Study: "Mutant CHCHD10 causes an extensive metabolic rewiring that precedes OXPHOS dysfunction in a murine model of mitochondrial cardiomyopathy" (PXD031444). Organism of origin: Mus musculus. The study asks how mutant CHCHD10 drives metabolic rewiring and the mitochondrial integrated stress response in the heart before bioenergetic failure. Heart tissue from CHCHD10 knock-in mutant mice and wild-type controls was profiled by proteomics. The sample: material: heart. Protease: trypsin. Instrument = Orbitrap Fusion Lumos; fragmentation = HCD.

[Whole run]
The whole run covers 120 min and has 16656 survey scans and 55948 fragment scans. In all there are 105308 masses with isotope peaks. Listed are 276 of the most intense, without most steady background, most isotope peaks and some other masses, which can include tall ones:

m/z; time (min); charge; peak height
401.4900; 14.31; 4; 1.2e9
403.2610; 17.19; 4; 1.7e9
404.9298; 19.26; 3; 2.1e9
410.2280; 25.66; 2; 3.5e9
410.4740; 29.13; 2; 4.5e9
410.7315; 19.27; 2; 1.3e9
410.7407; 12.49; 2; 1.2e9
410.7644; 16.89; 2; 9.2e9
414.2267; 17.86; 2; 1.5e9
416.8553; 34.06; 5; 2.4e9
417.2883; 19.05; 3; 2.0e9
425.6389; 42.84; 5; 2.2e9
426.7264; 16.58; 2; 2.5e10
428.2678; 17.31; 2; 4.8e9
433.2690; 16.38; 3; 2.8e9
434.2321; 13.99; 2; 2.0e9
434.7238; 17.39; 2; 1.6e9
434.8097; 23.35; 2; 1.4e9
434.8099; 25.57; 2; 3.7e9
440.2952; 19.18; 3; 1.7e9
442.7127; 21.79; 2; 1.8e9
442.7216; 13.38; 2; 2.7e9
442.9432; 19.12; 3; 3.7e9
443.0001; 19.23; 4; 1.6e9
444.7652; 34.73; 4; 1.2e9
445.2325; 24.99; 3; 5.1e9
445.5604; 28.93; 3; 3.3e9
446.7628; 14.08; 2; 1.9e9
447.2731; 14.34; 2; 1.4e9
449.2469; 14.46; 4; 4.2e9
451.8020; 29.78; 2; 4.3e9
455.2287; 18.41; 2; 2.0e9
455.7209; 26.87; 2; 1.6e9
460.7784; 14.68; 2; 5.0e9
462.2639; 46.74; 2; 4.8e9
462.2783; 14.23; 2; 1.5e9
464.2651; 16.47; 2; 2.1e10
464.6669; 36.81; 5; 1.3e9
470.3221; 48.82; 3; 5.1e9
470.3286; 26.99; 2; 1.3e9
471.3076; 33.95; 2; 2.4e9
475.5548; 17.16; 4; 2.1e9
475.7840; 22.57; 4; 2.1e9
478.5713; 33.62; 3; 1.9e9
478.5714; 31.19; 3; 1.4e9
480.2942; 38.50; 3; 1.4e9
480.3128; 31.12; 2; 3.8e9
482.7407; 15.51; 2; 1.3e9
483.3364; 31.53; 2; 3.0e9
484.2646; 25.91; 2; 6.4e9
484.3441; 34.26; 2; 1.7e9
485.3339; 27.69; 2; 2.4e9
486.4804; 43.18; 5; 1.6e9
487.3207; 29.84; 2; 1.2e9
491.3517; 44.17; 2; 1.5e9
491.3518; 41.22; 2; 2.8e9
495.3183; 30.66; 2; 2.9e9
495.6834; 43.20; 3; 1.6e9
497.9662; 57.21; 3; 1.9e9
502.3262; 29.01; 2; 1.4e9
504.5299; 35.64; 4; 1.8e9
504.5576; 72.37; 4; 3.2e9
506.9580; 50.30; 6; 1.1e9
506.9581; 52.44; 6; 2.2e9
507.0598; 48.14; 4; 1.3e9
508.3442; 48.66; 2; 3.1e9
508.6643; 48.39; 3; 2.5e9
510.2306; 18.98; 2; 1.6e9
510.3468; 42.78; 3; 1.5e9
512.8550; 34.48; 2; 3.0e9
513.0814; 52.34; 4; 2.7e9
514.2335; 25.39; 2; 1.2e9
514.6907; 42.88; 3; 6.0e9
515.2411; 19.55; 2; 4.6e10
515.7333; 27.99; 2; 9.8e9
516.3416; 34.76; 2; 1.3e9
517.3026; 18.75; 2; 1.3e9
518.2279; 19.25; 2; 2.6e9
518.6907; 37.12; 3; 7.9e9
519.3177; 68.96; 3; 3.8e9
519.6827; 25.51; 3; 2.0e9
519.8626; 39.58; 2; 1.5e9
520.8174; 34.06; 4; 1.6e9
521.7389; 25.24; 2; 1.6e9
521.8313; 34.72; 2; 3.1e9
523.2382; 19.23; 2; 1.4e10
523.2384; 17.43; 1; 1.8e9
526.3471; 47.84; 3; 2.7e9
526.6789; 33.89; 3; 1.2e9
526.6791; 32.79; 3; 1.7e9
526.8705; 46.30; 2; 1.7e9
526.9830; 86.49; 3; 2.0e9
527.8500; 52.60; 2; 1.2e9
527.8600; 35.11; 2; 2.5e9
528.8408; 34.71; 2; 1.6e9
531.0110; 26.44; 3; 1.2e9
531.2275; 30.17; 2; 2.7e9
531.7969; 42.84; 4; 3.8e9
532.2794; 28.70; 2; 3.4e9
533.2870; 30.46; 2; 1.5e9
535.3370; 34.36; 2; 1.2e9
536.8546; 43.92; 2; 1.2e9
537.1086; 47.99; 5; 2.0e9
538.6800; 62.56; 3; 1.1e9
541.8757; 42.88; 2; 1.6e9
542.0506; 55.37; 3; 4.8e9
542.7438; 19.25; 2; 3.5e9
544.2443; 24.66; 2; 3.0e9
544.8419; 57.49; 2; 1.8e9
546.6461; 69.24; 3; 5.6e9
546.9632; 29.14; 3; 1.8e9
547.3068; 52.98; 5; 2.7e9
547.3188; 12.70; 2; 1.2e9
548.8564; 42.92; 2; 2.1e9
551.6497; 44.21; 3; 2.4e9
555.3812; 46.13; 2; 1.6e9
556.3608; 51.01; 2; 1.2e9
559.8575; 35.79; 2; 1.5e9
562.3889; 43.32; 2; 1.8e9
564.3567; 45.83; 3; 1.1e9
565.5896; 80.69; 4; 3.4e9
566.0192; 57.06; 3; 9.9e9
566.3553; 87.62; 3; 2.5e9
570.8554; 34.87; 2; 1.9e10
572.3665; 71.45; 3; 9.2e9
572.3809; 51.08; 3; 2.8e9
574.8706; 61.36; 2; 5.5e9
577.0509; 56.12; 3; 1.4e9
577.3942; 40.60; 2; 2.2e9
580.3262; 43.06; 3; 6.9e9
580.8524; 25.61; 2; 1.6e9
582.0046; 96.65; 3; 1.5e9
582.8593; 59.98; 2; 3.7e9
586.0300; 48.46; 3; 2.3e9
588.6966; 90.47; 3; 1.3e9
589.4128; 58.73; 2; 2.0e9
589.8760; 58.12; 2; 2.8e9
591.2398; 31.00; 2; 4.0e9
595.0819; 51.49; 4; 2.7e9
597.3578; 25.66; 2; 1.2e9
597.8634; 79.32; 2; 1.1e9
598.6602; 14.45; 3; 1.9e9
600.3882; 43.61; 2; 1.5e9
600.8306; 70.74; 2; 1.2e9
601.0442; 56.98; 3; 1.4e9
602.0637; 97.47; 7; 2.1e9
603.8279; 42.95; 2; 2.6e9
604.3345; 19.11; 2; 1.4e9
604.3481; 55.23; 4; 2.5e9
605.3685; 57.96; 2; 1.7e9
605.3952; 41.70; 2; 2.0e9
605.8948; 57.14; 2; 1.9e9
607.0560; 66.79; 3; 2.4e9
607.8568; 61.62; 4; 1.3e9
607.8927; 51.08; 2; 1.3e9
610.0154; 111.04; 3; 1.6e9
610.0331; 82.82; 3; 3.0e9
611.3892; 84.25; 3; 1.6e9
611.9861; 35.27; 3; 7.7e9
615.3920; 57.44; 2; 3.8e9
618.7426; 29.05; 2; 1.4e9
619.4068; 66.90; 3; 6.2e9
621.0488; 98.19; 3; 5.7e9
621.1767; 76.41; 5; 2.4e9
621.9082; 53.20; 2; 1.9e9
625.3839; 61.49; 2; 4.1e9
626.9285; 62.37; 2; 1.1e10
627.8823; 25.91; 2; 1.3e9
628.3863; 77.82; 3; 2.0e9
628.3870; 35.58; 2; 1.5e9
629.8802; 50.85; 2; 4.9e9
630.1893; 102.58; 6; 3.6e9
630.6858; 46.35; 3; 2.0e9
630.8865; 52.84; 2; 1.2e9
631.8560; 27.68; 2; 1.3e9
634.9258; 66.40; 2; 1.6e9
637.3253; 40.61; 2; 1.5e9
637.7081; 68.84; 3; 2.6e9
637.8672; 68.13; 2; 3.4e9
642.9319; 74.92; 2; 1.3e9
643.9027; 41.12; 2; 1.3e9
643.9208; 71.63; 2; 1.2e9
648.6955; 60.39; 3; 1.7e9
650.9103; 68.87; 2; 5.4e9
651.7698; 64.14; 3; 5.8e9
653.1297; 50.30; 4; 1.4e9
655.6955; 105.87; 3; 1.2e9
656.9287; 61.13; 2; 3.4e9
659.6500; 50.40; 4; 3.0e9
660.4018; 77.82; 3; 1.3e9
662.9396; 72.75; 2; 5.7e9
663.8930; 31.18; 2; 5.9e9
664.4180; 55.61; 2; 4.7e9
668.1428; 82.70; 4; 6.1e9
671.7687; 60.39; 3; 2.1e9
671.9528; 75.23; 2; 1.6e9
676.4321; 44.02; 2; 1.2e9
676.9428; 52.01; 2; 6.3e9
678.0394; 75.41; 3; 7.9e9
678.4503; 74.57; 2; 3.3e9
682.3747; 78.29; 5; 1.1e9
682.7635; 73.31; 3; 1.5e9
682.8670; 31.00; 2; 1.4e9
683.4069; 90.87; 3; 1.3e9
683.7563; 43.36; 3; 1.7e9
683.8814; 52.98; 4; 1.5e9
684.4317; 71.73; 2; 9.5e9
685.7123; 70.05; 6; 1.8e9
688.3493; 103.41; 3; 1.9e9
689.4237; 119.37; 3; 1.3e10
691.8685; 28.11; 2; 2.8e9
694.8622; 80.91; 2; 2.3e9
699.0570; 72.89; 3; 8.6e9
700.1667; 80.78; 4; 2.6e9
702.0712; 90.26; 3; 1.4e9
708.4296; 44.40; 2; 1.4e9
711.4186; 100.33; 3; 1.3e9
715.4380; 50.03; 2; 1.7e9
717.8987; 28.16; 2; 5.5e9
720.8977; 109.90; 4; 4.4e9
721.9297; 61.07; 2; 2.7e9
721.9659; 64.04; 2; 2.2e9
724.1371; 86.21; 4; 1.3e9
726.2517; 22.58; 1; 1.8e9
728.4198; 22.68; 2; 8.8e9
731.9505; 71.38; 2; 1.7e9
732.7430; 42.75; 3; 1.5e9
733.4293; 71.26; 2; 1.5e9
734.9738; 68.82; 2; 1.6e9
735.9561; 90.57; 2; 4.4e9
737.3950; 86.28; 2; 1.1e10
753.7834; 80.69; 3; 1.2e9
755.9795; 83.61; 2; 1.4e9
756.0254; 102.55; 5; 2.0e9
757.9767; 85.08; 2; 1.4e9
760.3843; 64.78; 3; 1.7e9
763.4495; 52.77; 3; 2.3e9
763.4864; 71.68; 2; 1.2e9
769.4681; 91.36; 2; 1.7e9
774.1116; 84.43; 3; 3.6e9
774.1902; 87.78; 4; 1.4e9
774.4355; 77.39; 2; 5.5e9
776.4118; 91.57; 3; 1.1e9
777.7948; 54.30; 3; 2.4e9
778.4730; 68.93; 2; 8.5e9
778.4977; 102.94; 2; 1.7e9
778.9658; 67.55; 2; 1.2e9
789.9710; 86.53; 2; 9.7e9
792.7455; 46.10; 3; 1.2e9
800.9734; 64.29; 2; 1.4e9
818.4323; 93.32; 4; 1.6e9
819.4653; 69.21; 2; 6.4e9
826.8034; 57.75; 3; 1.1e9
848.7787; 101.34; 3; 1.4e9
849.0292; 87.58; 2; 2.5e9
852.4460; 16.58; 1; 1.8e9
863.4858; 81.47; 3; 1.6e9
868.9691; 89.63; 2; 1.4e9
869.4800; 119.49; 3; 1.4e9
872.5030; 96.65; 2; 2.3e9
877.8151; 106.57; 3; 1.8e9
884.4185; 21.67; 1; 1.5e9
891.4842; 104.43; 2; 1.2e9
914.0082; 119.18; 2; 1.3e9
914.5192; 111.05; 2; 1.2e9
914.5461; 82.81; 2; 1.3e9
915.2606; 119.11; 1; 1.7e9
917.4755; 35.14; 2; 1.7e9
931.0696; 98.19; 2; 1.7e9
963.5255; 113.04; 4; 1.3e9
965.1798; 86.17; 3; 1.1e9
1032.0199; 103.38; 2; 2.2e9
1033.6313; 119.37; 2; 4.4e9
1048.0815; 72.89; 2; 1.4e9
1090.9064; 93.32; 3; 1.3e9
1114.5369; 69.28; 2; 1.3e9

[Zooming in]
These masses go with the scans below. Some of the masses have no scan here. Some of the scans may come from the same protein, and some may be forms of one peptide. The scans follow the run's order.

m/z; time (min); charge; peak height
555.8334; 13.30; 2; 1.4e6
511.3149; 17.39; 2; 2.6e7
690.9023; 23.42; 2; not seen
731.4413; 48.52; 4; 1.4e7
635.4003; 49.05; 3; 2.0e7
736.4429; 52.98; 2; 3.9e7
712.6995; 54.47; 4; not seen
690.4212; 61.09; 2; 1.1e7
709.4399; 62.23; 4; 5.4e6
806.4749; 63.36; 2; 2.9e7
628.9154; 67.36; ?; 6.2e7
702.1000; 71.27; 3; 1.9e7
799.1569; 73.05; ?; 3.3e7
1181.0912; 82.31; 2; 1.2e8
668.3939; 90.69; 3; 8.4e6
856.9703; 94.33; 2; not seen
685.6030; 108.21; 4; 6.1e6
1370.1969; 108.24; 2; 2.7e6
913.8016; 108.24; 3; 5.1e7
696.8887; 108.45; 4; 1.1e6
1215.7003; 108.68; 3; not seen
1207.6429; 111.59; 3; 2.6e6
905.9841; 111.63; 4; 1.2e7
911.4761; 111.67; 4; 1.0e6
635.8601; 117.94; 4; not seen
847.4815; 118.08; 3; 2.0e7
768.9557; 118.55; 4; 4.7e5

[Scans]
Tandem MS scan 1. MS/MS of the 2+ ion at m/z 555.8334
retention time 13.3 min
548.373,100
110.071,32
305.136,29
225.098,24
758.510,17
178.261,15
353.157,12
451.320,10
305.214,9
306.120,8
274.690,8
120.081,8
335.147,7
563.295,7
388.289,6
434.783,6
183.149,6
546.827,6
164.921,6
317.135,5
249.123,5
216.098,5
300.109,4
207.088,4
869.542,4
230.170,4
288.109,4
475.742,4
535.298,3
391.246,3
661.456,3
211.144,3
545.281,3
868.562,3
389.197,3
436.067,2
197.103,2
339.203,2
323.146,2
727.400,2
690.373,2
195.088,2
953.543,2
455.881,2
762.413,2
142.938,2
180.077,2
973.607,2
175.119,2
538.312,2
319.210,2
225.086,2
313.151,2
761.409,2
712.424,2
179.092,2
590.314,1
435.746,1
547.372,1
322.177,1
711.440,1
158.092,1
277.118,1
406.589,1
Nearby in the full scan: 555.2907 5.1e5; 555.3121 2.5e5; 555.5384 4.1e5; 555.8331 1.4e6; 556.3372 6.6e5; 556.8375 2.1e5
Assigned peaks: {"imm. H": 110.071, "PI-CO internal": 183.149, "a2": 197.103, "b2-H2O": 207.088, "PI internal": 211.144, "SQ internal": 216.098, "b2": 225.098, "whole tag": 305.214, "SQP internal": 313.151, "b3-H2O": 335.147, "QPI internal": 339.203, "b3": 353.157, "y1": 451.320, "a5": 535.298, "b5-H2O": 545.281, "p-H2O 2+": 546.827, "y2": 548.373, "b5": 563.295, "y3": 661.456, "y4": 758.510, "y5-NH3": 869.542, "y6": 973.607}
Shortlist:
1. HSQPIPK[TMTpro], almost certain, 99%
Source protein: Pirin (Pir, Q9D711)

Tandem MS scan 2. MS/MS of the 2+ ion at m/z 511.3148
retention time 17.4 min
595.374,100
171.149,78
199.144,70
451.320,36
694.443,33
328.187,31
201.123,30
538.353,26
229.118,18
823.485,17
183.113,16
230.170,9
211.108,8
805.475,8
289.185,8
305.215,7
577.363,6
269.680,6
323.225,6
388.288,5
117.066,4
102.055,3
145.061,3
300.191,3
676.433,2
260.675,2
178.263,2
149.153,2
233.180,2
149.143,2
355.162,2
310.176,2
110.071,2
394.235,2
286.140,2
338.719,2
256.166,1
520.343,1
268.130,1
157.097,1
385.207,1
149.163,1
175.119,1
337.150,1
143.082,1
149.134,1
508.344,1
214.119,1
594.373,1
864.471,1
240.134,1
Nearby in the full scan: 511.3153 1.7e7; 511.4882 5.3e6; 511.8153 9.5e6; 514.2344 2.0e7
Assigned peaks: {"imm. E": 102.055, "GS-CO internal": 117.066, "GS internal": 145.061, "VG internal": 157.097, "a2": 171.149, "b2": 199.144, "VE-CO internal": 201.123, "VE-H2O internal": 211.108, "VE internal": 229.118, "EVG-H2O internal": 268.130, "EVG internal": 286.140, "a3": 300.191, "whole tag": 305.215, "b3-H2O": 310.176, "b3": 328.187, "y4-H2O 2+": 338.719, "VEVG internal": 385.207, "y1": 451.320, "y2-H2O": 520.343, "y2": 538.353, "y3-H2O": 577.363, "y3": 595.374, "y4-H2O": 676.433, "y4": 694.443, "y5-H2O": 805.475, "y5": 823.485}
Shortlist:
1. VVEVGSK[TMTpro], almost certain, 99%
Source protein: Pyruvate kinase PKM (Pkm, P52480)

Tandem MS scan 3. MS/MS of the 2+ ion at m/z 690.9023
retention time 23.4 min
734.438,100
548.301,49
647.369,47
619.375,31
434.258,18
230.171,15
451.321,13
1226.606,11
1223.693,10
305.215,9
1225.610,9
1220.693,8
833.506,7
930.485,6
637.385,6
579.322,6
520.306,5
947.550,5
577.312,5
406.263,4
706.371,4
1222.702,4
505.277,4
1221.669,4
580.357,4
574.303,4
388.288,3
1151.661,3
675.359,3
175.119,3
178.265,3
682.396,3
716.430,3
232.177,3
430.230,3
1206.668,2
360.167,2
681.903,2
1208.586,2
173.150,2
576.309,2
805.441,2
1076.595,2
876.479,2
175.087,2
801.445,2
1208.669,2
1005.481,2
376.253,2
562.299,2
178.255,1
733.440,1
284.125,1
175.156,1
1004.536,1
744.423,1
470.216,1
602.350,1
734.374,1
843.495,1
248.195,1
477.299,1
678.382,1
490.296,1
Assigned peaks: {"PGE internal": 284.125, "whole tag": 305.215, "a1": 406.263, "b1": 434.258, "y1": 451.321, "a2": 520.306, "b2": 548.301, "y2": 580.357, "a3": 619.375, "y3": 637.385, "b3": 647.369, "p-H2O 2+": 681.903, "p-NH3 2+": 682.396, "y4-H2O": 716.430, "y4": 734.438, "b4": 744.423, "b5": 801.445, "y5": 833.506, "b6": 930.485, "y6": 947.550}
Shortlist:
1. [TMTpro]-ENVPGEK[TMTpro], almost certain, 99%
Source protein: SH3 domain-binding glutamic acid-rich protein (Sh3bgr, Q9WUZ7)

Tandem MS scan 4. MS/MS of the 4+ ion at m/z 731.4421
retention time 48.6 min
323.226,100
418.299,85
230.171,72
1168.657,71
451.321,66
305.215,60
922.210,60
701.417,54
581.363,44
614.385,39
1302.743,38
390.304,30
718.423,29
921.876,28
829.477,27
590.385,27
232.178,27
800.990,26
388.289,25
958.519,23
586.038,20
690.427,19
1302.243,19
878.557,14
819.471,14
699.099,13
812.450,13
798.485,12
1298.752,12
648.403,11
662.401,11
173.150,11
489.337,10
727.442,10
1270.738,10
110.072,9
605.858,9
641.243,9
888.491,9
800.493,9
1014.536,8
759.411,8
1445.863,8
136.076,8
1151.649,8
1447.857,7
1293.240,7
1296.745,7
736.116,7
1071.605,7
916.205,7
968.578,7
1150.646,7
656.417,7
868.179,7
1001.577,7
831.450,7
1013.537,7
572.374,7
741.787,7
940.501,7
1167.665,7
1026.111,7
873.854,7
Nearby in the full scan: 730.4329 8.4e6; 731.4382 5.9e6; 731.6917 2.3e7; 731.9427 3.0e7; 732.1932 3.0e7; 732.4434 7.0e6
Assigned peaks: none made
Shortlist: not identified

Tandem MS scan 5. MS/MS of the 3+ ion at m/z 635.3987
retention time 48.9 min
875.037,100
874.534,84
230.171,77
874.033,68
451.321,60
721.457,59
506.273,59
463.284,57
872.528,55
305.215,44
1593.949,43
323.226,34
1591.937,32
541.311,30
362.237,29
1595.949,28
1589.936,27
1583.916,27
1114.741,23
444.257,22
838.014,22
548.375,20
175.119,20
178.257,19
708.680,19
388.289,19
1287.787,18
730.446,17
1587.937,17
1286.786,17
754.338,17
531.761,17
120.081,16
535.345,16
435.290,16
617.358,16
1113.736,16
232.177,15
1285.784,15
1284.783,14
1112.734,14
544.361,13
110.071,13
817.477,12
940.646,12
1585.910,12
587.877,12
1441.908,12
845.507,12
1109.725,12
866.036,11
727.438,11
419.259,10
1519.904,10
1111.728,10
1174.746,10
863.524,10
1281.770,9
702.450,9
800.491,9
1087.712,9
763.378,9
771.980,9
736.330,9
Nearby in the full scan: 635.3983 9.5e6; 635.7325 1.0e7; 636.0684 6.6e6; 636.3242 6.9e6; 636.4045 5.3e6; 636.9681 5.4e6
Assigned peaks: {"imm. F": 120.081, "whole tag": 305.215, "b1": 362.237, "a2": 435.290, "y1": 451.321, "b2": 463.284, "y4 2+": 544.361, "y5 2+": 587.877, "b4": 617.358, "a5": 702.450, "y8 2+": 721.457, "b9 2+": 727.438, "b5": 730.446, "y9 2+": 771.980, "b6": 817.477, "y3": 940.646, "y4": 1087.712, "y5": 1174.746, "y8": 1441.908}
Shortlist:
1. [TMTpro]-GTPGLSFGK[TMTpro]K[TMTpro], almost certain, 99%
Source protein: Isobutyryl-CoA dehydrogenase, mitochondrial (Acad8, Q9D7B6)

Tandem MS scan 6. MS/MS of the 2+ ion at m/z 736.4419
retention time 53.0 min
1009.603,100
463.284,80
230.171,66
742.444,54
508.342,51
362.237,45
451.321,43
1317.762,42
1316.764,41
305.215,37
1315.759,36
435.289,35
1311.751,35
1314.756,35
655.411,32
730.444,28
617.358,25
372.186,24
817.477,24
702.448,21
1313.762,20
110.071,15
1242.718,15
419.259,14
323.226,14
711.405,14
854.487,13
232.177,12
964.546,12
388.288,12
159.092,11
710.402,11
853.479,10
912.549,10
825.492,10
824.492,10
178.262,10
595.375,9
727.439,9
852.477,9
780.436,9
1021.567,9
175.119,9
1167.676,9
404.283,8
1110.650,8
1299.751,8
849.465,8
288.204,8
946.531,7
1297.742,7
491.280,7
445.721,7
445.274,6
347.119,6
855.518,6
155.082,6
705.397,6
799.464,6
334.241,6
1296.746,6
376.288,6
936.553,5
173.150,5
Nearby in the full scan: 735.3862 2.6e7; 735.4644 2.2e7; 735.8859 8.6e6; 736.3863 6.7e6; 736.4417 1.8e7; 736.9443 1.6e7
Compared with scan 5, this peptide measures about 432.31 Da lighter. Shared peaks include that scan's b1, b2, b4, b5, b6 and y1. Shifted by that mass: scan 5's y3 to 508.342 (y2 here), y4 to 655.411 (y3 here), y5 to 742.444 (y4 here), y8 to 1009.603 (y7 here).
Assigned peaks: {"PG internal": 155.082, "whole tag": 305.215, "a1": 334.241, "b1": 362.237, "y5-H2O 2+": 419.259, "a2": 435.289, "b2-H2O": 445.274, "y1": 451.321, "b2": 463.284, "y2": 508.342, "b4": 617.358, "y3": 655.411, "a5": 702.448, "p-H2O 2+": 727.439, "b5": 730.444, "y4": 742.444, "b6-H2O": 799.464, "b6": 817.477, "y6": 912.549, "a7": 936.553, "b7-H2O": 946.531, "b7": 964.546, "y7": 1009.603, "b8": 1021.567, "y8": 1110.650}
Shortlist:
1. [TMTpro]-GTPGLSFGK[TMTpro], almost certain, 99%
Source protein: Isobutyryl-CoA dehydrogenase, mitochondrial (Acad8, Q9D7B6)

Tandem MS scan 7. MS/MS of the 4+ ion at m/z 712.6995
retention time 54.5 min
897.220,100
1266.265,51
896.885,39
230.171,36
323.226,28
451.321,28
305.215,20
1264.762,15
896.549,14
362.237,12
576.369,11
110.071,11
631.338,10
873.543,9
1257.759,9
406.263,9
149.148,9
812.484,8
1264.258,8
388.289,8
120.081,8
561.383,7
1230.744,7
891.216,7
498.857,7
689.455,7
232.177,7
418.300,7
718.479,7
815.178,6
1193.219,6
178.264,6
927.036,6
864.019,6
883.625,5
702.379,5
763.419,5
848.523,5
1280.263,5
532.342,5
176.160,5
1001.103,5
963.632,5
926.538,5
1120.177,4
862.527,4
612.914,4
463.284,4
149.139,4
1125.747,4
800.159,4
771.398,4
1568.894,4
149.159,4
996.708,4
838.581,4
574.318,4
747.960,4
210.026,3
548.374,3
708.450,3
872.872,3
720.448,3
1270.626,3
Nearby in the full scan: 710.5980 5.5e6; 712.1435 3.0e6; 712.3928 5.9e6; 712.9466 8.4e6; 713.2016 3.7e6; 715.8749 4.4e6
Assigned peaks: {"whole tag": 305.215, "b1": 406.263, "y1": 451.321, "b2": 463.284, "y3 2+": 498.857, "a3": 548.374, "b5 2+": 561.383, "b3": 576.369, "y5 2+": 612.914, "b4": 689.455, "y12 3+": 720.448, "b10 2+": 747.960, "b11 2+": 812.484, "y11 2+": 864.019, "y2": 883.625, "b13 2+": 926.538, "b13 2+ isotope": 927.036, "y3": 996.708, "y4": 1125.747}
Shortlist:
1. [TMTpro]-TGLIK[TMTpro]GSGTAEVELK[TMTpro]K[TMTpro], almost certain, 99%
Source protein: Pyruvate kinase PKM (Pkm, P52480)

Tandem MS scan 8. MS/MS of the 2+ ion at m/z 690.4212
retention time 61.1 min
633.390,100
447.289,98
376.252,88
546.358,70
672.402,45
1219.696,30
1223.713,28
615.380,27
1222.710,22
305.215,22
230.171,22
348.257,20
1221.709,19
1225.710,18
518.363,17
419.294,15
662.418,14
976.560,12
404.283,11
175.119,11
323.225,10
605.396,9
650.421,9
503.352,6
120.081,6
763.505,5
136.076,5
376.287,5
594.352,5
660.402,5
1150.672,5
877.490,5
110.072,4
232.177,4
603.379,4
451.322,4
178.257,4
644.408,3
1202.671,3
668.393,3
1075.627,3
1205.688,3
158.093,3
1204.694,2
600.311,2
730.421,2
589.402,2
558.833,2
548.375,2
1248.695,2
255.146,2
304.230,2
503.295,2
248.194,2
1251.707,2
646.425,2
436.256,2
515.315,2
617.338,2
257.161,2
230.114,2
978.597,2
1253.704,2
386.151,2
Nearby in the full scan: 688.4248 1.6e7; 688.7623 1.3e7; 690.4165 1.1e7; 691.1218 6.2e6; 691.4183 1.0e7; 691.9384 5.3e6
Assigned peaks: {"imm. F": 120.081, "y1-NH3": 158.093, "y1": 175.119, "y2-NH3": 257.161, "whole tag": 305.215, "a1": 376.287, "b1": 404.283, "y4": 503.295, "b2": 503.352, "y5-NH3": 600.311, "y5": 617.338, "b3": 650.421, "y6": 730.421, "b4": 763.505, "y7": 877.490, "y8": 976.560, "b6": 978.597}
Shortlist:
1. [TMTpro]-VVFLNTQVR, highly likely, 90%
Source protein: Carboxypeptidase N subunit 2 (Cpn2, Q9DBB9)

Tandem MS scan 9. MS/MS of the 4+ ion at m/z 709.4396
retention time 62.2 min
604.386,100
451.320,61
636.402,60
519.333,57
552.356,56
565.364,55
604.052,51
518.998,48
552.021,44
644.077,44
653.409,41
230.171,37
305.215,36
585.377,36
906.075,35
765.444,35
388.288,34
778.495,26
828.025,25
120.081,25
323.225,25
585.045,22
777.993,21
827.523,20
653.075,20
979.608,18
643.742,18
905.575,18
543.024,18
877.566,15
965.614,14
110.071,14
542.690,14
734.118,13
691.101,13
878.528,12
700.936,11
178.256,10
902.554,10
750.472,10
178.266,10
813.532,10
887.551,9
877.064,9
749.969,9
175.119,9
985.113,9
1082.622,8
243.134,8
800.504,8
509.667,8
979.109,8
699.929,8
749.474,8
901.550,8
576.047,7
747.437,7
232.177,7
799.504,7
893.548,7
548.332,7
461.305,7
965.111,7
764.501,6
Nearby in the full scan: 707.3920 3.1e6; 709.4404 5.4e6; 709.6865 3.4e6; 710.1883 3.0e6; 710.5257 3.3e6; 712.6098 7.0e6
Assigned peaks: {"imm. F": 120.081, "whole tag": 305.215, "y1": 451.320, "b5 3+": 518.998, "b5 3+ isotope": 519.333, "y2-NH3": 548.332, "b6 3+": 552.021, "b6 3+ isotope": 552.356, "y2": 565.364, "b7 3+": 585.045, "b7 3+ isotope": 585.377, "b8 3+": 604.052, "b8 3+ isotope": 604.386, "y3": 636.402, "b9 3+": 653.075, "b9 3+ isotope": 653.409, "y4-H2O": 747.437, "y4": 765.444, "b5 2+": 777.993, "b5 2+ isotope": 778.495, "b6 2+": 827.523, "b6 2+ isotope": 828.025, "b7 2+": 877.064, "b7 2+ isotope": 877.566, "y5": 878.528, "b8 2+": 905.575, "b8 2+ isotope": 906.075, "b9 2+": 979.109, "y7": 1082.622}
Shortlist:
1. [TMTpro]-K[TMTpro]K[TMTpro]QQEVVGFLEANK[TMTpro], almost certain, 99%
Source protein: SH3 domain-binding glutamic acid-rich protein (Sh3bgr, Q9WUZ7)

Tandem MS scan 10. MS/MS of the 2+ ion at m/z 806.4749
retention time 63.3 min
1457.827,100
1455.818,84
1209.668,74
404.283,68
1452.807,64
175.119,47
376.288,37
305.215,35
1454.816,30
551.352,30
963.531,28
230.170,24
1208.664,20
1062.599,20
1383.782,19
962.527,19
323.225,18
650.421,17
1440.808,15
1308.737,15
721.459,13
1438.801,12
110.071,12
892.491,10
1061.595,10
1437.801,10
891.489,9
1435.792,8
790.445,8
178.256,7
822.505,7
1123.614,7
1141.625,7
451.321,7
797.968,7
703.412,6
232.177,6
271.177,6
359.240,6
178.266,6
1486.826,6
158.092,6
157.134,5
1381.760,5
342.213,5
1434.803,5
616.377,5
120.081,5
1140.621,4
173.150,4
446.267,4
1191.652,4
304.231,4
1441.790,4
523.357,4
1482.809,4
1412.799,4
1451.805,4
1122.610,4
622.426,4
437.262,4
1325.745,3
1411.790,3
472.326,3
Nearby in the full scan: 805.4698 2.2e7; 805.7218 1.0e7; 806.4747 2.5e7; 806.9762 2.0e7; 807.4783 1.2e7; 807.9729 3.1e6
Assigned peaks: {"imm. F": 120.081, "y1-NH3": 158.092, "y1": 175.119, "y2-NH3": 271.177, "whole tag": 305.215, "y3-NH3": 342.213, "y3": 359.240, "a1": 376.288, "b1": 404.283, "y4": 472.326, "a2": 523.357, "b2": 551.352, "y6": 616.377, "a3": 622.426, "b3": 650.421, "y7": 703.412, "b4": 721.459, "y8": 790.445, "b5": 822.505, "y9": 891.489, "y10": 962.527, "y11": 1061.595, "b9-H2O": 1122.610, "b9": 1140.621, "y12": 1208.664}
Shortlist:
1. [TMTpro]-VFVATSSGSIAIR, almost certain, 99%
Source protein: SH3 domain-binding glutamic acid-rich protein (Sh3bgr, Q9WUZ7)

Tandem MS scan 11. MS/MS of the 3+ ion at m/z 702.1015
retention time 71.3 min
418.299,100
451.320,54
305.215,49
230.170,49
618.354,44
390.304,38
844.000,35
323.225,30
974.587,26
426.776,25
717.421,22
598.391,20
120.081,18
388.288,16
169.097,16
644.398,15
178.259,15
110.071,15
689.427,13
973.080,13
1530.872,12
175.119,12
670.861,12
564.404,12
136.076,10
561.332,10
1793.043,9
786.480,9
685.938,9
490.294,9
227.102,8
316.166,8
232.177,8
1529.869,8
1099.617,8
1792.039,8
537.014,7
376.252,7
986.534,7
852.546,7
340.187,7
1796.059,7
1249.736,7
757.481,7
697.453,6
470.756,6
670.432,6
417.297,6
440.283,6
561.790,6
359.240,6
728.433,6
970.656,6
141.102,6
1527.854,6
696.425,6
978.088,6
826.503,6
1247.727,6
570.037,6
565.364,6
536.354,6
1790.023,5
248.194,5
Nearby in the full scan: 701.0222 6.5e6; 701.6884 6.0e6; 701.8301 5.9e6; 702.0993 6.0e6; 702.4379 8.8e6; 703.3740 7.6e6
Assigned peaks: {"imm. F": 120.081, "whole tag": 305.215, "PEL internal": 340.187, "a1": 390.304, "b1": 418.299, "y1": 451.320, "y4 2+": 536.354, "b3": 644.398, "p-NH3 3+": 696.425, "b4": 757.481, "y9 2+": 844.000, "y3": 970.656}
Shortlist:
1. [TMTpro]-LPELFETSK[TMTpro]K[TMTpro], almost certain, 99%
Source protein: Immunoglobulin-binding protein 1 (Igbp1, Q61249)

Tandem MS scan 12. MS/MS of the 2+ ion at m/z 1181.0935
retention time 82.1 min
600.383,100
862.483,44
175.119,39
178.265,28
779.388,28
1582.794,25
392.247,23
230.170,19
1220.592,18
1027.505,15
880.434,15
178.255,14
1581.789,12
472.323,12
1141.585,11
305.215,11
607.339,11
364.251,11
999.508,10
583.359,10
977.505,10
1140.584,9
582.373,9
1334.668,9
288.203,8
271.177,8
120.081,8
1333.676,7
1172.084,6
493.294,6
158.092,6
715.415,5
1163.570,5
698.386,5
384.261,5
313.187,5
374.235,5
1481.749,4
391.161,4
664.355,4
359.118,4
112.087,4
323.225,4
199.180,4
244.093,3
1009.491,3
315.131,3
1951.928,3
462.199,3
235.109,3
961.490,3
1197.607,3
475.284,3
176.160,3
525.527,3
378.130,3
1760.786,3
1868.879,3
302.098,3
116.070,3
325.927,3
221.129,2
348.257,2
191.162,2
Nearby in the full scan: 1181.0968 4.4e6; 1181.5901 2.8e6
Assigned peaks: none made
Shortlist: no confident match
Some peaks fit a peptide that may have been co-isolated: [TMTpro]-STNGDTFLGGEDFDQALLR (2+), giving y1 175.119, y2 288.203, y4 472.323, b2 493.294, y5 600.383, b3 607.339, b4 664.355, y6 715.415, b5 779.388, y7 862.483, b6 880.434, y8 977.505, b7 1027.505, b8 1140.584, y10 1163.570, b9 1197.607, y11 1220.592, y12 1333.676, y14 1581.789, b14 1760.786

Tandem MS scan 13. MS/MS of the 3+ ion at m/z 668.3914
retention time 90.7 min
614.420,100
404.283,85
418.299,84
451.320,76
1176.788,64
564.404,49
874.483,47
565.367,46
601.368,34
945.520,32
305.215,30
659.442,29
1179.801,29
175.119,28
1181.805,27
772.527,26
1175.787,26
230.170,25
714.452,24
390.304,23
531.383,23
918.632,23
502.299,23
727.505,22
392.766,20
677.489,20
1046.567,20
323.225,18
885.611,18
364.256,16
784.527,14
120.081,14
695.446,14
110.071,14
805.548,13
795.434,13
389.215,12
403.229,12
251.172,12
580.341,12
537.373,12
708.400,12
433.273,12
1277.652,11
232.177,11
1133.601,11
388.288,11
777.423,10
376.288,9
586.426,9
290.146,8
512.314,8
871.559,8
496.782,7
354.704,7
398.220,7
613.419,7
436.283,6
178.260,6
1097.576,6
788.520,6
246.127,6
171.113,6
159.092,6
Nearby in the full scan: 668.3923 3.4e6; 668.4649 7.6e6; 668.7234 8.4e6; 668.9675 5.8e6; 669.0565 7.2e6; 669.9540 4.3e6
Assigned peaks: {"imm. F": 120.081, "whole tag": 305.215, "b2": 433.273, "y1": 451.320, "y2": 564.404, "b3": 580.341, "y3": 695.446, "b4": 708.400, "b5-H2O": 777.423, "b5": 795.434}
Shortlist:
1. [TMTpro]-GAFQSLTGLQMLK[TMTpro] at M+1, about even, 60%
2. [TMTpro]-GAFQSLTGLQ[Deamidated]MLK[TMTpro], less likely, 25%
A deamidated peptide is hard to tell from a heavier isotope of the unmodified one.
Source protein: Carboxypeptidase N subunit 2 (Cpn2, Q9DBB9)

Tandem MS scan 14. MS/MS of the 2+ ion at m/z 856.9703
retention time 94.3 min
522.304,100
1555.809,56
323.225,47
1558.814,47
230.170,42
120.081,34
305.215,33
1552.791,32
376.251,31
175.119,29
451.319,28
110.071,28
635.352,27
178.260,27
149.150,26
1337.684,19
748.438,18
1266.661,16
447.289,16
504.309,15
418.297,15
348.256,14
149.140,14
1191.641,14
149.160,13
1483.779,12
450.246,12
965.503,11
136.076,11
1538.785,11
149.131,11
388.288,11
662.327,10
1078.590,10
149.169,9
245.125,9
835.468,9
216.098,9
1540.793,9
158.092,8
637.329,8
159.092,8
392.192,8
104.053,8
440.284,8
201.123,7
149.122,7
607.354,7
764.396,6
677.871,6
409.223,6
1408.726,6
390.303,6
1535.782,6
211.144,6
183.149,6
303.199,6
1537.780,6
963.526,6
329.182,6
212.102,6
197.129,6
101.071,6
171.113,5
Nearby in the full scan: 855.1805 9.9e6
Assigned peaks: {"imm. Q": 101.071, "imm. M": 104.053, "imm. F": 120.081, "y1-NH3": 158.092, "y1": 175.119, "y2-NH3": 245.125, "whole tag": 305.215, "LSQ internal": 329.182, "a1": 348.256, "b1": 376.251, "y3-NH3": 392.192, "y3": 409.223, "b2": 447.289, "b3": 504.309, "y4": 522.304, "a4": 607.354, "b4": 635.352, "y5": 637.329, "b5": 748.438, "b6": 835.468, "b7": 963.526, "y8": 965.503, "y9": 1078.590, "b9": 1191.641, "y11": 1266.661, "y12": 1337.684}
Shortlist:
1. [TMTpro]-AAGMLSQLDLFSR, almost certain, 99%
Source protein: Immunoglobulin-binding protein 1 (Igbp1, Q61249)

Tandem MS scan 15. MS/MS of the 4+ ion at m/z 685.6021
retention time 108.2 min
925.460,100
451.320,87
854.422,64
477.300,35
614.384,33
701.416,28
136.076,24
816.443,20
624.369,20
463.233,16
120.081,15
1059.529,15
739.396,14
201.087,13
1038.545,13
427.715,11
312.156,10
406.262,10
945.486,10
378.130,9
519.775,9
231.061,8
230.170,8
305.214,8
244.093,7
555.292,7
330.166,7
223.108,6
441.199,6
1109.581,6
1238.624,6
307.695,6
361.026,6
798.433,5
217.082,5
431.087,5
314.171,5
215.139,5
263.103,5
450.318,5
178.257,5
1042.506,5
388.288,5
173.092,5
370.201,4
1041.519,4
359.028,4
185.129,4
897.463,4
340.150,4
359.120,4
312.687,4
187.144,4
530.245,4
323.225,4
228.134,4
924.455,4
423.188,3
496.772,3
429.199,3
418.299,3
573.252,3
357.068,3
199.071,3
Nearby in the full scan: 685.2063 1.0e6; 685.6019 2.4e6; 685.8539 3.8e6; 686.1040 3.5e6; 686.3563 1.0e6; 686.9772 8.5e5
Assigned peaks: {"imm. F": 120.081, "imm. Y": 136.076, "AE-CO internal": 173.092, "AI internal": 185.129, "TL-CO internal": 187.144, "DT-H2O internal": 199.071, "AE internal": 201.087, "TL internal": 215.139, "DT internal": 217.082, "LN internal": 228.134, "DD internal": 231.061, "NE internal": 244.093, "FD internal": 263.103, "whole tag": 305.214, "y2 2+": 307.695, "LDT-H2O internal": 312.156, "IAE internal": 314.171, "LDT internal": 330.166, "NED internal": 359.120, "FDD internal": 378.130, "b1": 406.262, "AELD internal": 429.199, "y1": 451.320, "b2": 477.300, "y2": 614.384, "b3": 624.369, "y3": 701.416, "b4": 739.396, "y4-H2O": 798.433, "y4": 816.443, "b5": 854.422, "a6": 897.463, "b6": 925.460, "y5": 945.486, "b7": 1038.545, "y6-H2O": 1041.519, "y6-NH3": 1042.506, "y6": 1059.529, "b8": 1109.581, "b9": 1238.624}
Shortlist:
1. [TMTpro]-TAFDDAIAELDTLNEDSYK[TMTpro], almost certain, 99%
Source protein: 14-3-3 protein gamma (Ywhag, P61982)

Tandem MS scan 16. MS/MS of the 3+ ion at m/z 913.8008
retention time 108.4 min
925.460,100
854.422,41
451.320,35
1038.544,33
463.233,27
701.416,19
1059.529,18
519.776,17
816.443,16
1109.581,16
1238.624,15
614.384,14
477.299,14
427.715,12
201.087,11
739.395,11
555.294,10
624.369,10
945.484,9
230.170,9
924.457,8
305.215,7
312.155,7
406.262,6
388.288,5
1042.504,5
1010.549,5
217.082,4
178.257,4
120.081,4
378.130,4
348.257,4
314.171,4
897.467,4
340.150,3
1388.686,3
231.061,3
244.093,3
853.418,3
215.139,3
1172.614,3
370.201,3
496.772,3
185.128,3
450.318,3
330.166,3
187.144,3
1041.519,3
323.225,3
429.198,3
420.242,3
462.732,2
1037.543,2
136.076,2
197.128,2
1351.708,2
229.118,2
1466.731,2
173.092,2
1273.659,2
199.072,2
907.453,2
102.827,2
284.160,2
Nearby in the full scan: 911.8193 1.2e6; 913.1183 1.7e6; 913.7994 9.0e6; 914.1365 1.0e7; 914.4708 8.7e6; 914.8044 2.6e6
Same neutral mass as scan 15, in a different charge state and at about the same time. The peaks in common include that scan's b8, b9, y1, y2, y3, y4, y5 and y6.
Assigned peaks: {"imm. F": 120.081, "imm. Y": 136.076, "AE-CO internal": 173.092, "AI internal": 185.128, "TL-CO internal": 187.144, "TL-H2O internal": 197.128, "DT-H2O internal": 199.072, "AE internal": 201.087, "TL internal": 215.139, "DT internal": 217.082, "LD internal": 229.118, "DD internal": 231.061, "NE internal": 244.093, "whole tag": 305.215, "LDT-H2O internal": 312.155, "IAE internal": 314.171, "LDT internal": 330.166, "FDD internal": 378.130, "b1": 406.262, "AELD internal": 429.198, "y1": 451.320, "b2": 477.299, "y2": 614.384, "b3": 624.369, "y3": 701.416, "b4": 739.395, "y4": 816.443, "b5": 854.422, "a6": 897.467, "b6-H2O": 907.453, "b6": 925.460, "y5": 945.484, "a7": 1010.549, "b7": 1038.544, "y6-H2O": 1041.519, "y6-NH3": 1042.504, "y6": 1059.529, "b8": 1109.581, "y7": 1172.614, "b9": 1238.624, "y8": 1273.659, "b10": 1351.708, "y9": 1388.686, "b11": 1466.731}
Shortlist:
1. [TMTpro]-TAFDDAIAELDTLNEDSYK[TMTpro], almost certain, 99%
Source protein: 14-3-3 protein gamma (Ywhag, P61982)

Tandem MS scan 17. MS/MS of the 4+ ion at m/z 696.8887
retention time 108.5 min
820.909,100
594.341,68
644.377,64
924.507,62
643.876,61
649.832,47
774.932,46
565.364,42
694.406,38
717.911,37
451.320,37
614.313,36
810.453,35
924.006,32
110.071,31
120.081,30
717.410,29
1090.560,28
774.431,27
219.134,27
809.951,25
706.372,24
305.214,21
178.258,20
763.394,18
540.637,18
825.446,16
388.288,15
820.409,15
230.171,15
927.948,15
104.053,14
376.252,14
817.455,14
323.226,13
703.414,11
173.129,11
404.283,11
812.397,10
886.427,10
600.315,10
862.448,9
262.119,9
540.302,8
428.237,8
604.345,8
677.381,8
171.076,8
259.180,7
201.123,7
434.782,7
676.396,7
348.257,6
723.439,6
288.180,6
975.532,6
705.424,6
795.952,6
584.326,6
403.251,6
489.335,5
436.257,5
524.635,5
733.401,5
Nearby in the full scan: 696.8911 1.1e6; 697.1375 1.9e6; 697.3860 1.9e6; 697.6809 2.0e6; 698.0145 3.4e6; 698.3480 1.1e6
Assigned peaks: {"imm. M": 104.053, "imm. F": 120.081, "whole tag": 305.214, "b2 2+": 434.782, "b1": 436.257, "y1": 451.320, "y2": 565.364, "b5 2+": 594.341, "b6 2+": 643.876, "b6 2+ isotope": 644.377, "y3-H2O": 676.396, "y3-NH3": 677.381, "y3": 694.406, "b7 2+": 717.410, "b7 2+ isotope": 717.911, "b8 2+": 774.431, "b8 2+ isotope": 774.932, "b9 2+": 809.951, "b9 2+ isotope": 810.453, "y4": 825.446, "b11 2+": 924.006, "b11 2+ isotope": 924.507}
Shortlist:
1. [TMTpro]-MK[TMTpro]GFDVFNALDLMENK[TMTpro], almost certain, 99%
Source protein: Glycylpeptide N-tetradecanoyltransferase 1 (Nmt1, O70310)

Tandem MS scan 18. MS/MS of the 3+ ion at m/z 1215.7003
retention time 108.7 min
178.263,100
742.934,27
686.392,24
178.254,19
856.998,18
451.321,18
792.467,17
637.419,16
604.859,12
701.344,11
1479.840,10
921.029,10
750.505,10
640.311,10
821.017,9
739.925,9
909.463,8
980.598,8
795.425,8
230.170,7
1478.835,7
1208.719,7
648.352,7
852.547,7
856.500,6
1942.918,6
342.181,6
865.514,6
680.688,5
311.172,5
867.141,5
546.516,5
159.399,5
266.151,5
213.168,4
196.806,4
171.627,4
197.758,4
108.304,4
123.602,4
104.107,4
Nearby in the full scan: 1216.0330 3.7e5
Assigned peaks: {"PPF internal": 342.181, "y1": 451.321, "b5 2+": 604.859, "y3": 637.419, "b6 2+": 686.392, "y10 2+": 739.925, "b7 2+": 742.934, "y4": 750.505, "b8 2+": 792.467, "b2": 852.547, "b9 2+": 856.500, "b9 2+ isotope": 856.998, "b3": 980.598, "b5": 1208.719, "y10": 1478.835, "y10 isotope": 1479.840}
Shortlist:
1. [TMTpro]-K[TMTpro]DQVEYLVQQNVIPPFC[Carbamidomethyl]NLLSVK[TMTpro] at M+1, highly likely, 95%
Source protein: Importin subunit alpha-4 (Kpna3, O35344)

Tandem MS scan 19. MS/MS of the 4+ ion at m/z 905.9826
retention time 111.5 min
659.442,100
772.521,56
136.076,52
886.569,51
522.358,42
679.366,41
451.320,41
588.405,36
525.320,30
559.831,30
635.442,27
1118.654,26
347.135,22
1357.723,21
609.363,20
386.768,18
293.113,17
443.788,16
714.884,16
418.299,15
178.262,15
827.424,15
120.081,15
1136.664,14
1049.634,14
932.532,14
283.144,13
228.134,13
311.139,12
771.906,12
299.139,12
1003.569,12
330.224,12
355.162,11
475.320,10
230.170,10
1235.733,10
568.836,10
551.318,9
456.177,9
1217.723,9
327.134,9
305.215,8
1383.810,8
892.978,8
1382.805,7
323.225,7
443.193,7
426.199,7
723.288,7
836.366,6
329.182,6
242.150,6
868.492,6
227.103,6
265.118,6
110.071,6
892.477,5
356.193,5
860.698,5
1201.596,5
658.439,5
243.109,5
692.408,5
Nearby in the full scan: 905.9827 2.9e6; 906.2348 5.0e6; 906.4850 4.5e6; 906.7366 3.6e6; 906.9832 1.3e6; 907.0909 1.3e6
Assigned peaks: {"imm. H": 110.071, "imm. F": 120.081, "imm. Y": 136.076, "PE internal": 227.103, "LN internal": 228.134, "IQ internal": 242.150, "QN internal": 243.109, "YE-CO internal": 265.118, "FY-CO internal": 283.144, "YE internal": 293.113, "YY-CO internal": 299.139, "whole tag": 305.215, "FY internal": 311.139, "YY internal": 327.134, "PEQ internal": 355.162, "IQN internal": 356.193, "b1": 418.299, "APEQ internal": 426.199, "y1": 451.320, "YYE internal": 456.177, "b2": 475.320, "y2": 522.358, "b3": 588.405, "y3": 635.442, "b4": 659.442, "y9 2+": 679.366, "y10 2+": 714.884, "PEQAC[Carbamidomethyl]H internal": 723.288, "y11 2+": 771.906, "b5": 772.521, "y12-NH3 2+": 827.424, "b6": 886.569, "y13 2+": 892.477, "y13 2+ isotope": 892.978, "y5": 932.532, "y6": 1003.569, "b7": 1049.634, "b8-H2O": 1118.654, "b8": 1136.664, "b9-H2O": 1217.723, "b9": 1235.733, "y9": 1357.723, "b10": 1382.805, "b10 isotope": 1383.810}
Shortlist:
1. [TMTpro]-LGLALNYSVFYYEIQNAPEQAC[Carbamidomethyl]HLAK[TMTpro], almost certain, 99%
Source protein: 14-3-3 protein gamma (Ywhag, P61982)

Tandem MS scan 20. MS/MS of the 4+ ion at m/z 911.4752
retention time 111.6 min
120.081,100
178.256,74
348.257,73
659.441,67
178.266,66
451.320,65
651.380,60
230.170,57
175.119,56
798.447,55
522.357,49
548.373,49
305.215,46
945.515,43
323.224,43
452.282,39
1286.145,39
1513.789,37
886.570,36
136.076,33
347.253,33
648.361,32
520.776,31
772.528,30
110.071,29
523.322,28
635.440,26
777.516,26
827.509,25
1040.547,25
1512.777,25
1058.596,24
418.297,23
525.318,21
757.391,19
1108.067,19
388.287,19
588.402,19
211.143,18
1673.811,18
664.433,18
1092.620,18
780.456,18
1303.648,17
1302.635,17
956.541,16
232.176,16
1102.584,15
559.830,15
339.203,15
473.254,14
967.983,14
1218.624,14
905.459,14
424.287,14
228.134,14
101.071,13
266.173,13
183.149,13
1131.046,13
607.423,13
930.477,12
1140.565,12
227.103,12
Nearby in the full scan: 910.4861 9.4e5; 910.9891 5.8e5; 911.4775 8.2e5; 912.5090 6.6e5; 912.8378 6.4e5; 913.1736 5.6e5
Assigned peaks: {"imm. Q": 101.071, "imm. H": 110.071, "imm. F": 120.081, "imm. Y": 136.076, "whole tag": 305.215, "b1": 418.297, "y1": 451.320, "y2": 522.357, "b3": 588.402, "y3": 635.440, "b4": 659.441, "b5": 772.528, "b6": 886.570, "y14 2+": 967.983, "y16 2+": 1131.046}
Shortlist:
1. [TMTpro]-LGLALNYSVFYYEIQNAPEQAC[Carbamidomethyl]HLAK[TMTpro] plus a sodium ion in place of a proton (+21.982 Da), site not determined, about even, 40%
2. anything else, about even, 60%
Source protein: 14-3-3 protein gamma (Ywhag, P61982), if the peptide is right

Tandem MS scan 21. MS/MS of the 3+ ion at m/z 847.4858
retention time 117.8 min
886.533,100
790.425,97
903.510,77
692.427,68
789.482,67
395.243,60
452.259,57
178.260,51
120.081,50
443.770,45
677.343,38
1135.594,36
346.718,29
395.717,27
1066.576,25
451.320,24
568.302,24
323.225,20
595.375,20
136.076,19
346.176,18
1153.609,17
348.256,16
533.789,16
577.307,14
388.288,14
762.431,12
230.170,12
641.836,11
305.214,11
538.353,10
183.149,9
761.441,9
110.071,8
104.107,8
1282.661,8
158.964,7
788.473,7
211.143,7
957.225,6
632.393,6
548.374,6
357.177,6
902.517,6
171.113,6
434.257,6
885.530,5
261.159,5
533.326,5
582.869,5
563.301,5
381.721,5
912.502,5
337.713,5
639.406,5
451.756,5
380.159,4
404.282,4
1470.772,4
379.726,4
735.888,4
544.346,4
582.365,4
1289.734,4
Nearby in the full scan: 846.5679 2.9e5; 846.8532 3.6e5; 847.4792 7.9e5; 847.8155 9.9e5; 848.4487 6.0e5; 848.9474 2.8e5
Assigned peaks: {"imm. F": 120.081, "imm. Y": 136.076, "LG internal": 171.113, "FL internal": 261.159, "whole tag": 305.214, "y4-H2O 2+": 337.713, "y4 2+": 346.718, "ENI internal": 357.177, "y5 2+": 395.243, "b1": 434.257, "y6 2+": 443.770, "y1": 451.320, "y2": 538.353, "b2": 563.301, "y3": 595.375, "b3": 677.343, "y4": 692.427, "a4": 762.431, "y5": 789.482, "b4": 790.425, "y6": 886.533, "b5": 903.510, "b6": 1066.576, "b7-H2O": 1135.594, "b7": 1153.609, "b8-H2O": 1282.661, "b10": 1470.772}
Shortlist:
1. [TMTpro]-EENIIYSFLGLAPPPGSK[TMTpro], highly likely, 90%
Source protein: SH3 domain-binding glutamic acid-rich protein (Sh3bgr, Q9WUZ7)

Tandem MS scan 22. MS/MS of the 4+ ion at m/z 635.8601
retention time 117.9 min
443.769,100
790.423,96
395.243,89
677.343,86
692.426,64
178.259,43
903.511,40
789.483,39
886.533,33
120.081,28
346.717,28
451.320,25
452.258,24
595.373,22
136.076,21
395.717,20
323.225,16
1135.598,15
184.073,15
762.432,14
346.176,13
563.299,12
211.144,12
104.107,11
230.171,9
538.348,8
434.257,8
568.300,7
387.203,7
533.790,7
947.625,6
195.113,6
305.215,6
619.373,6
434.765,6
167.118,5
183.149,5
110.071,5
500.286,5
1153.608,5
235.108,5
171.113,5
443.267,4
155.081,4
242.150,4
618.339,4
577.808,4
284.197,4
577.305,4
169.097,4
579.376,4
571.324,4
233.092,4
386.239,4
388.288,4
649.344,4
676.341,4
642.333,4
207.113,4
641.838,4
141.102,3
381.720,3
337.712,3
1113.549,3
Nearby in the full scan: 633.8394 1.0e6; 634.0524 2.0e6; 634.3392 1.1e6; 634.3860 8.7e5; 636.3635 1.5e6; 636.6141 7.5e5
Same neutral mass as scan 21, in a different charge state and at about the same time. Shared peaks include scan 21's y2, y3, y4, y4 2+, y5, y5 2+, y6 and y6 2+.
Assigned peaks: {"imm. F": 120.081, "imm. Y": 136.076, "AP-CO internal": 141.102, "PG internal": 155.081, "PP-CO internal": 167.118, "AP internal": 169.097, "LG internal": 171.113, "PP internal": 195.113, "SF-CO internal": 207.113, "SF internal": 235.108, "GLA internal": 242.150, "LGL internal": 284.197, "whole tag": 305.215, "y4-H2O 2+": 337.712, "y4 2+": 346.717, "y5-H2O 2+": 386.239, "y5 2+": 395.243, "b1": 434.257, "y6-H2O 2+": 434.765, "y6 2+": 443.769, "y1": 451.320, "y2": 538.348, "b2": 563.299, "y3": 595.373, "a3": 649.344, "b3": 677.343, "y4": 692.426, "a4": 762.432, "y5": 789.483, "b4": 790.423, "y6": 886.533, "b5": 903.511, "b7-H2O": 1135.598, "b7": 1153.608}
Shortlist:
1. [TMTpro]-EENIIYSFLGLAPPPGSK[TMTpro], almost certain, 99%
Source protein: SH3 domain-binding glutamic acid-rich protein (Sh3bgr, Q9WUZ7)

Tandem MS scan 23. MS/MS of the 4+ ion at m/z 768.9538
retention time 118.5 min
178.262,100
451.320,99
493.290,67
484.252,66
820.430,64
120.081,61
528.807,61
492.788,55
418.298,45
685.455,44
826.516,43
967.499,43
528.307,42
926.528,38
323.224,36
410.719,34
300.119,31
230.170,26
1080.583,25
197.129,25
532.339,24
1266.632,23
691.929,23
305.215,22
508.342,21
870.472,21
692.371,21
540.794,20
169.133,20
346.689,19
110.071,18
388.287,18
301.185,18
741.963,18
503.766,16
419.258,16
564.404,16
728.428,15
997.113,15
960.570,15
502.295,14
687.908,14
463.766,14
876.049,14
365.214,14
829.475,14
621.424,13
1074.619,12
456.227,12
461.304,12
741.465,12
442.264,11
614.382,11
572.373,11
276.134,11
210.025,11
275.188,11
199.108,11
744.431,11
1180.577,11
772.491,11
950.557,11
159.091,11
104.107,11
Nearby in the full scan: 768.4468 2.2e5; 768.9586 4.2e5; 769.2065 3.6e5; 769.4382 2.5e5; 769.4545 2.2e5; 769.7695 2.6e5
Assigned peaks: {"imm. F": 120.081, "whole tag": 305.215, "b1": 419.258, "y1": 451.320, "b2": 532.339, "y2": 564.404, "y6 2+": 691.929, "b3": 692.371, "y7 2+": 741.465, "y7 2+ isotope": 741.963, "b4": 820.430, "y9 2+": 826.516, "y10 2+": 876.049, "y5": 950.557, "b5": 967.499, "y12 2+": 997.113, "b6": 1080.583}
Shortlist:
1. [TMTpro]-NIC[Carbamidomethyl]QFLLEVGIVK[TMTpro]EEQLK[TMTpro], almost certain, 99%
Source protein: Eukaryotic translation initiation factor 1b (Eif1b, Q9CXU9)

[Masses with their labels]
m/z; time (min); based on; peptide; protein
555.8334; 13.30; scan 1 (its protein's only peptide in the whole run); HSQPIPK[TMTpro]; Pir (rests on one peptide)
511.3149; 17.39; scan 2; VVEVGSK[TMTpro]; Pkm
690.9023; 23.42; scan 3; [TMTpro]-ENVPGEK[TMTpro]; Sh3bgr
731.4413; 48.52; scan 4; unknown; -
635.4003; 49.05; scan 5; [TMTpro]-GTPGLSFGK[TMTpro]K[TMTpro]; Acad8
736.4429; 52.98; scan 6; [TMTpro]-GTPGLSFGK[TMTpro]; Acad8
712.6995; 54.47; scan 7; [TMTpro]-TGLIK[TMTpro]GSGTAEVELK[TMTpro]K[TMTpro]; Pkm
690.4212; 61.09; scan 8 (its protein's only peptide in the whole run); [TMTpro]-VVFLNTQVR; Cpn2 (rests on one peptide)
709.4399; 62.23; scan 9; [TMTpro]-K[TMTpro]K[TMTpro]QQEVVGFLEANK[TMTpro]; Sh3bgr
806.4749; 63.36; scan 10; [TMTpro]-VFVATSSGSIAIR; Sh3bgr
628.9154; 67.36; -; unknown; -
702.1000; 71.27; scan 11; [TMTpro]-LPELFETSK[TMTpro]K[TMTpro]; Igbp1
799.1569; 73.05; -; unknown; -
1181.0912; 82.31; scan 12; unknown; -
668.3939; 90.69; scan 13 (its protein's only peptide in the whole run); [TMTpro]-GAFQSLTGLQMLK[TMTpro] at M+1 (uncertain); Cpn2 (rests on one peptide)
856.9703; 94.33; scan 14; [TMTpro]-AAGMLSQLDLFSR; Igbp1
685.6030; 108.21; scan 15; [TMTpro]-TAFDDAIAELDTLNEDSYK[TMTpro]; Ywhag
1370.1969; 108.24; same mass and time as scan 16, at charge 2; [TMTpro]-TAFDDAIAELDTLNEDSYK[TMTpro]; Ywhag
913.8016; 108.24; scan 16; [TMTpro]-TAFDDAIAELDTLNEDSYK[TMTpro]; Ywhag
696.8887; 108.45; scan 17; [TMTpro]-MK[TMTpro]GFDVFNALDLMENK[TMTpro]; Nmt1
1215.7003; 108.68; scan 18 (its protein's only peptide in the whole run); [TMTpro]-K[TMTpro]DQVEYLVQQNVIPPFC[Carbamidomethyl]NLLSVK[TMTpro] at M+1; Kpna3 (rests on one peptide)
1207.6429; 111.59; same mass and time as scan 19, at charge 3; [TMTpro]-LGLALNYSVFYYEIQNAPEQAC[Carbamidomethyl]HLAK[TMTpro]; Ywhag
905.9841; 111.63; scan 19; [TMTpro]-LGLALNYSVFYYEIQNAPEQAC[Carbamidomethyl]HLAK[TMTpro]; Ywhag
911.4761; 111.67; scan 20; [TMTpro]-LGLALNYSVFYYEIQNAPEQAC[Carbamidomethyl]HLAK[TMTpro] with a sodium ion in place of a proton (+21.982 Da); the site is not settled (only a guess); Ywhag, if the peptide is right
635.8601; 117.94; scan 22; [TMTpro]-EENIIYSFLGLAPPPGSK[TMTpro]; Sh3bgr
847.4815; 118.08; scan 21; [TMTpro]-EENIIYSFLGLAPPPGSK[TMTpro]; Sh3bgr
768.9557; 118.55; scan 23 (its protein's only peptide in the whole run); [TMTpro]-NIC[Carbamidomethyl]QFLLEVGIVK[TMTpro]EEQLK[TMTpro]; Eif1b (rests on one peptide)

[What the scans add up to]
- Scans 2 and 7: 2 peptides of Pyruvate kinase PKM (Pkm, P52480). These scans cover residues 121-136 and 167-173 of its 531 residues.
- Scans 3, 9, 10, 21 and 22: 4 peptides of SH3 domain-binding glutamic acid-rich protein (Sh3bgr, Q9WUZ7). These scans cover residues 5-31, 51-57 and 87-104 of its 214 residues.
- Scans 5 and 6: 2 peptides of Isobutyryl-CoA dehydrogenase, mitochondrial (Acad8, Q9D7B6). These scans cover residues 221-230 of its 413 residues.
- Scans 8 and 13: 2 peptides of Carboxypeptidase N subunit 2 (Cpn2, Q9DBB9). These scans cover residues 78-86 and 187-199 of its 547 residues.
- Scans 11 and 14: 2 peptides of Immunoglobulin-binding protein 1 (Igbp1, Q61249). These scans cover residues 13-22 and 53-65 of its 340 residues.
- Scans 15, 16 and 19: 2 peptides of 14-3-3 protein gamma (Ywhag, P61982). These scans cover residues 173-217 of its 247 residues. Scan 20 may belong here too.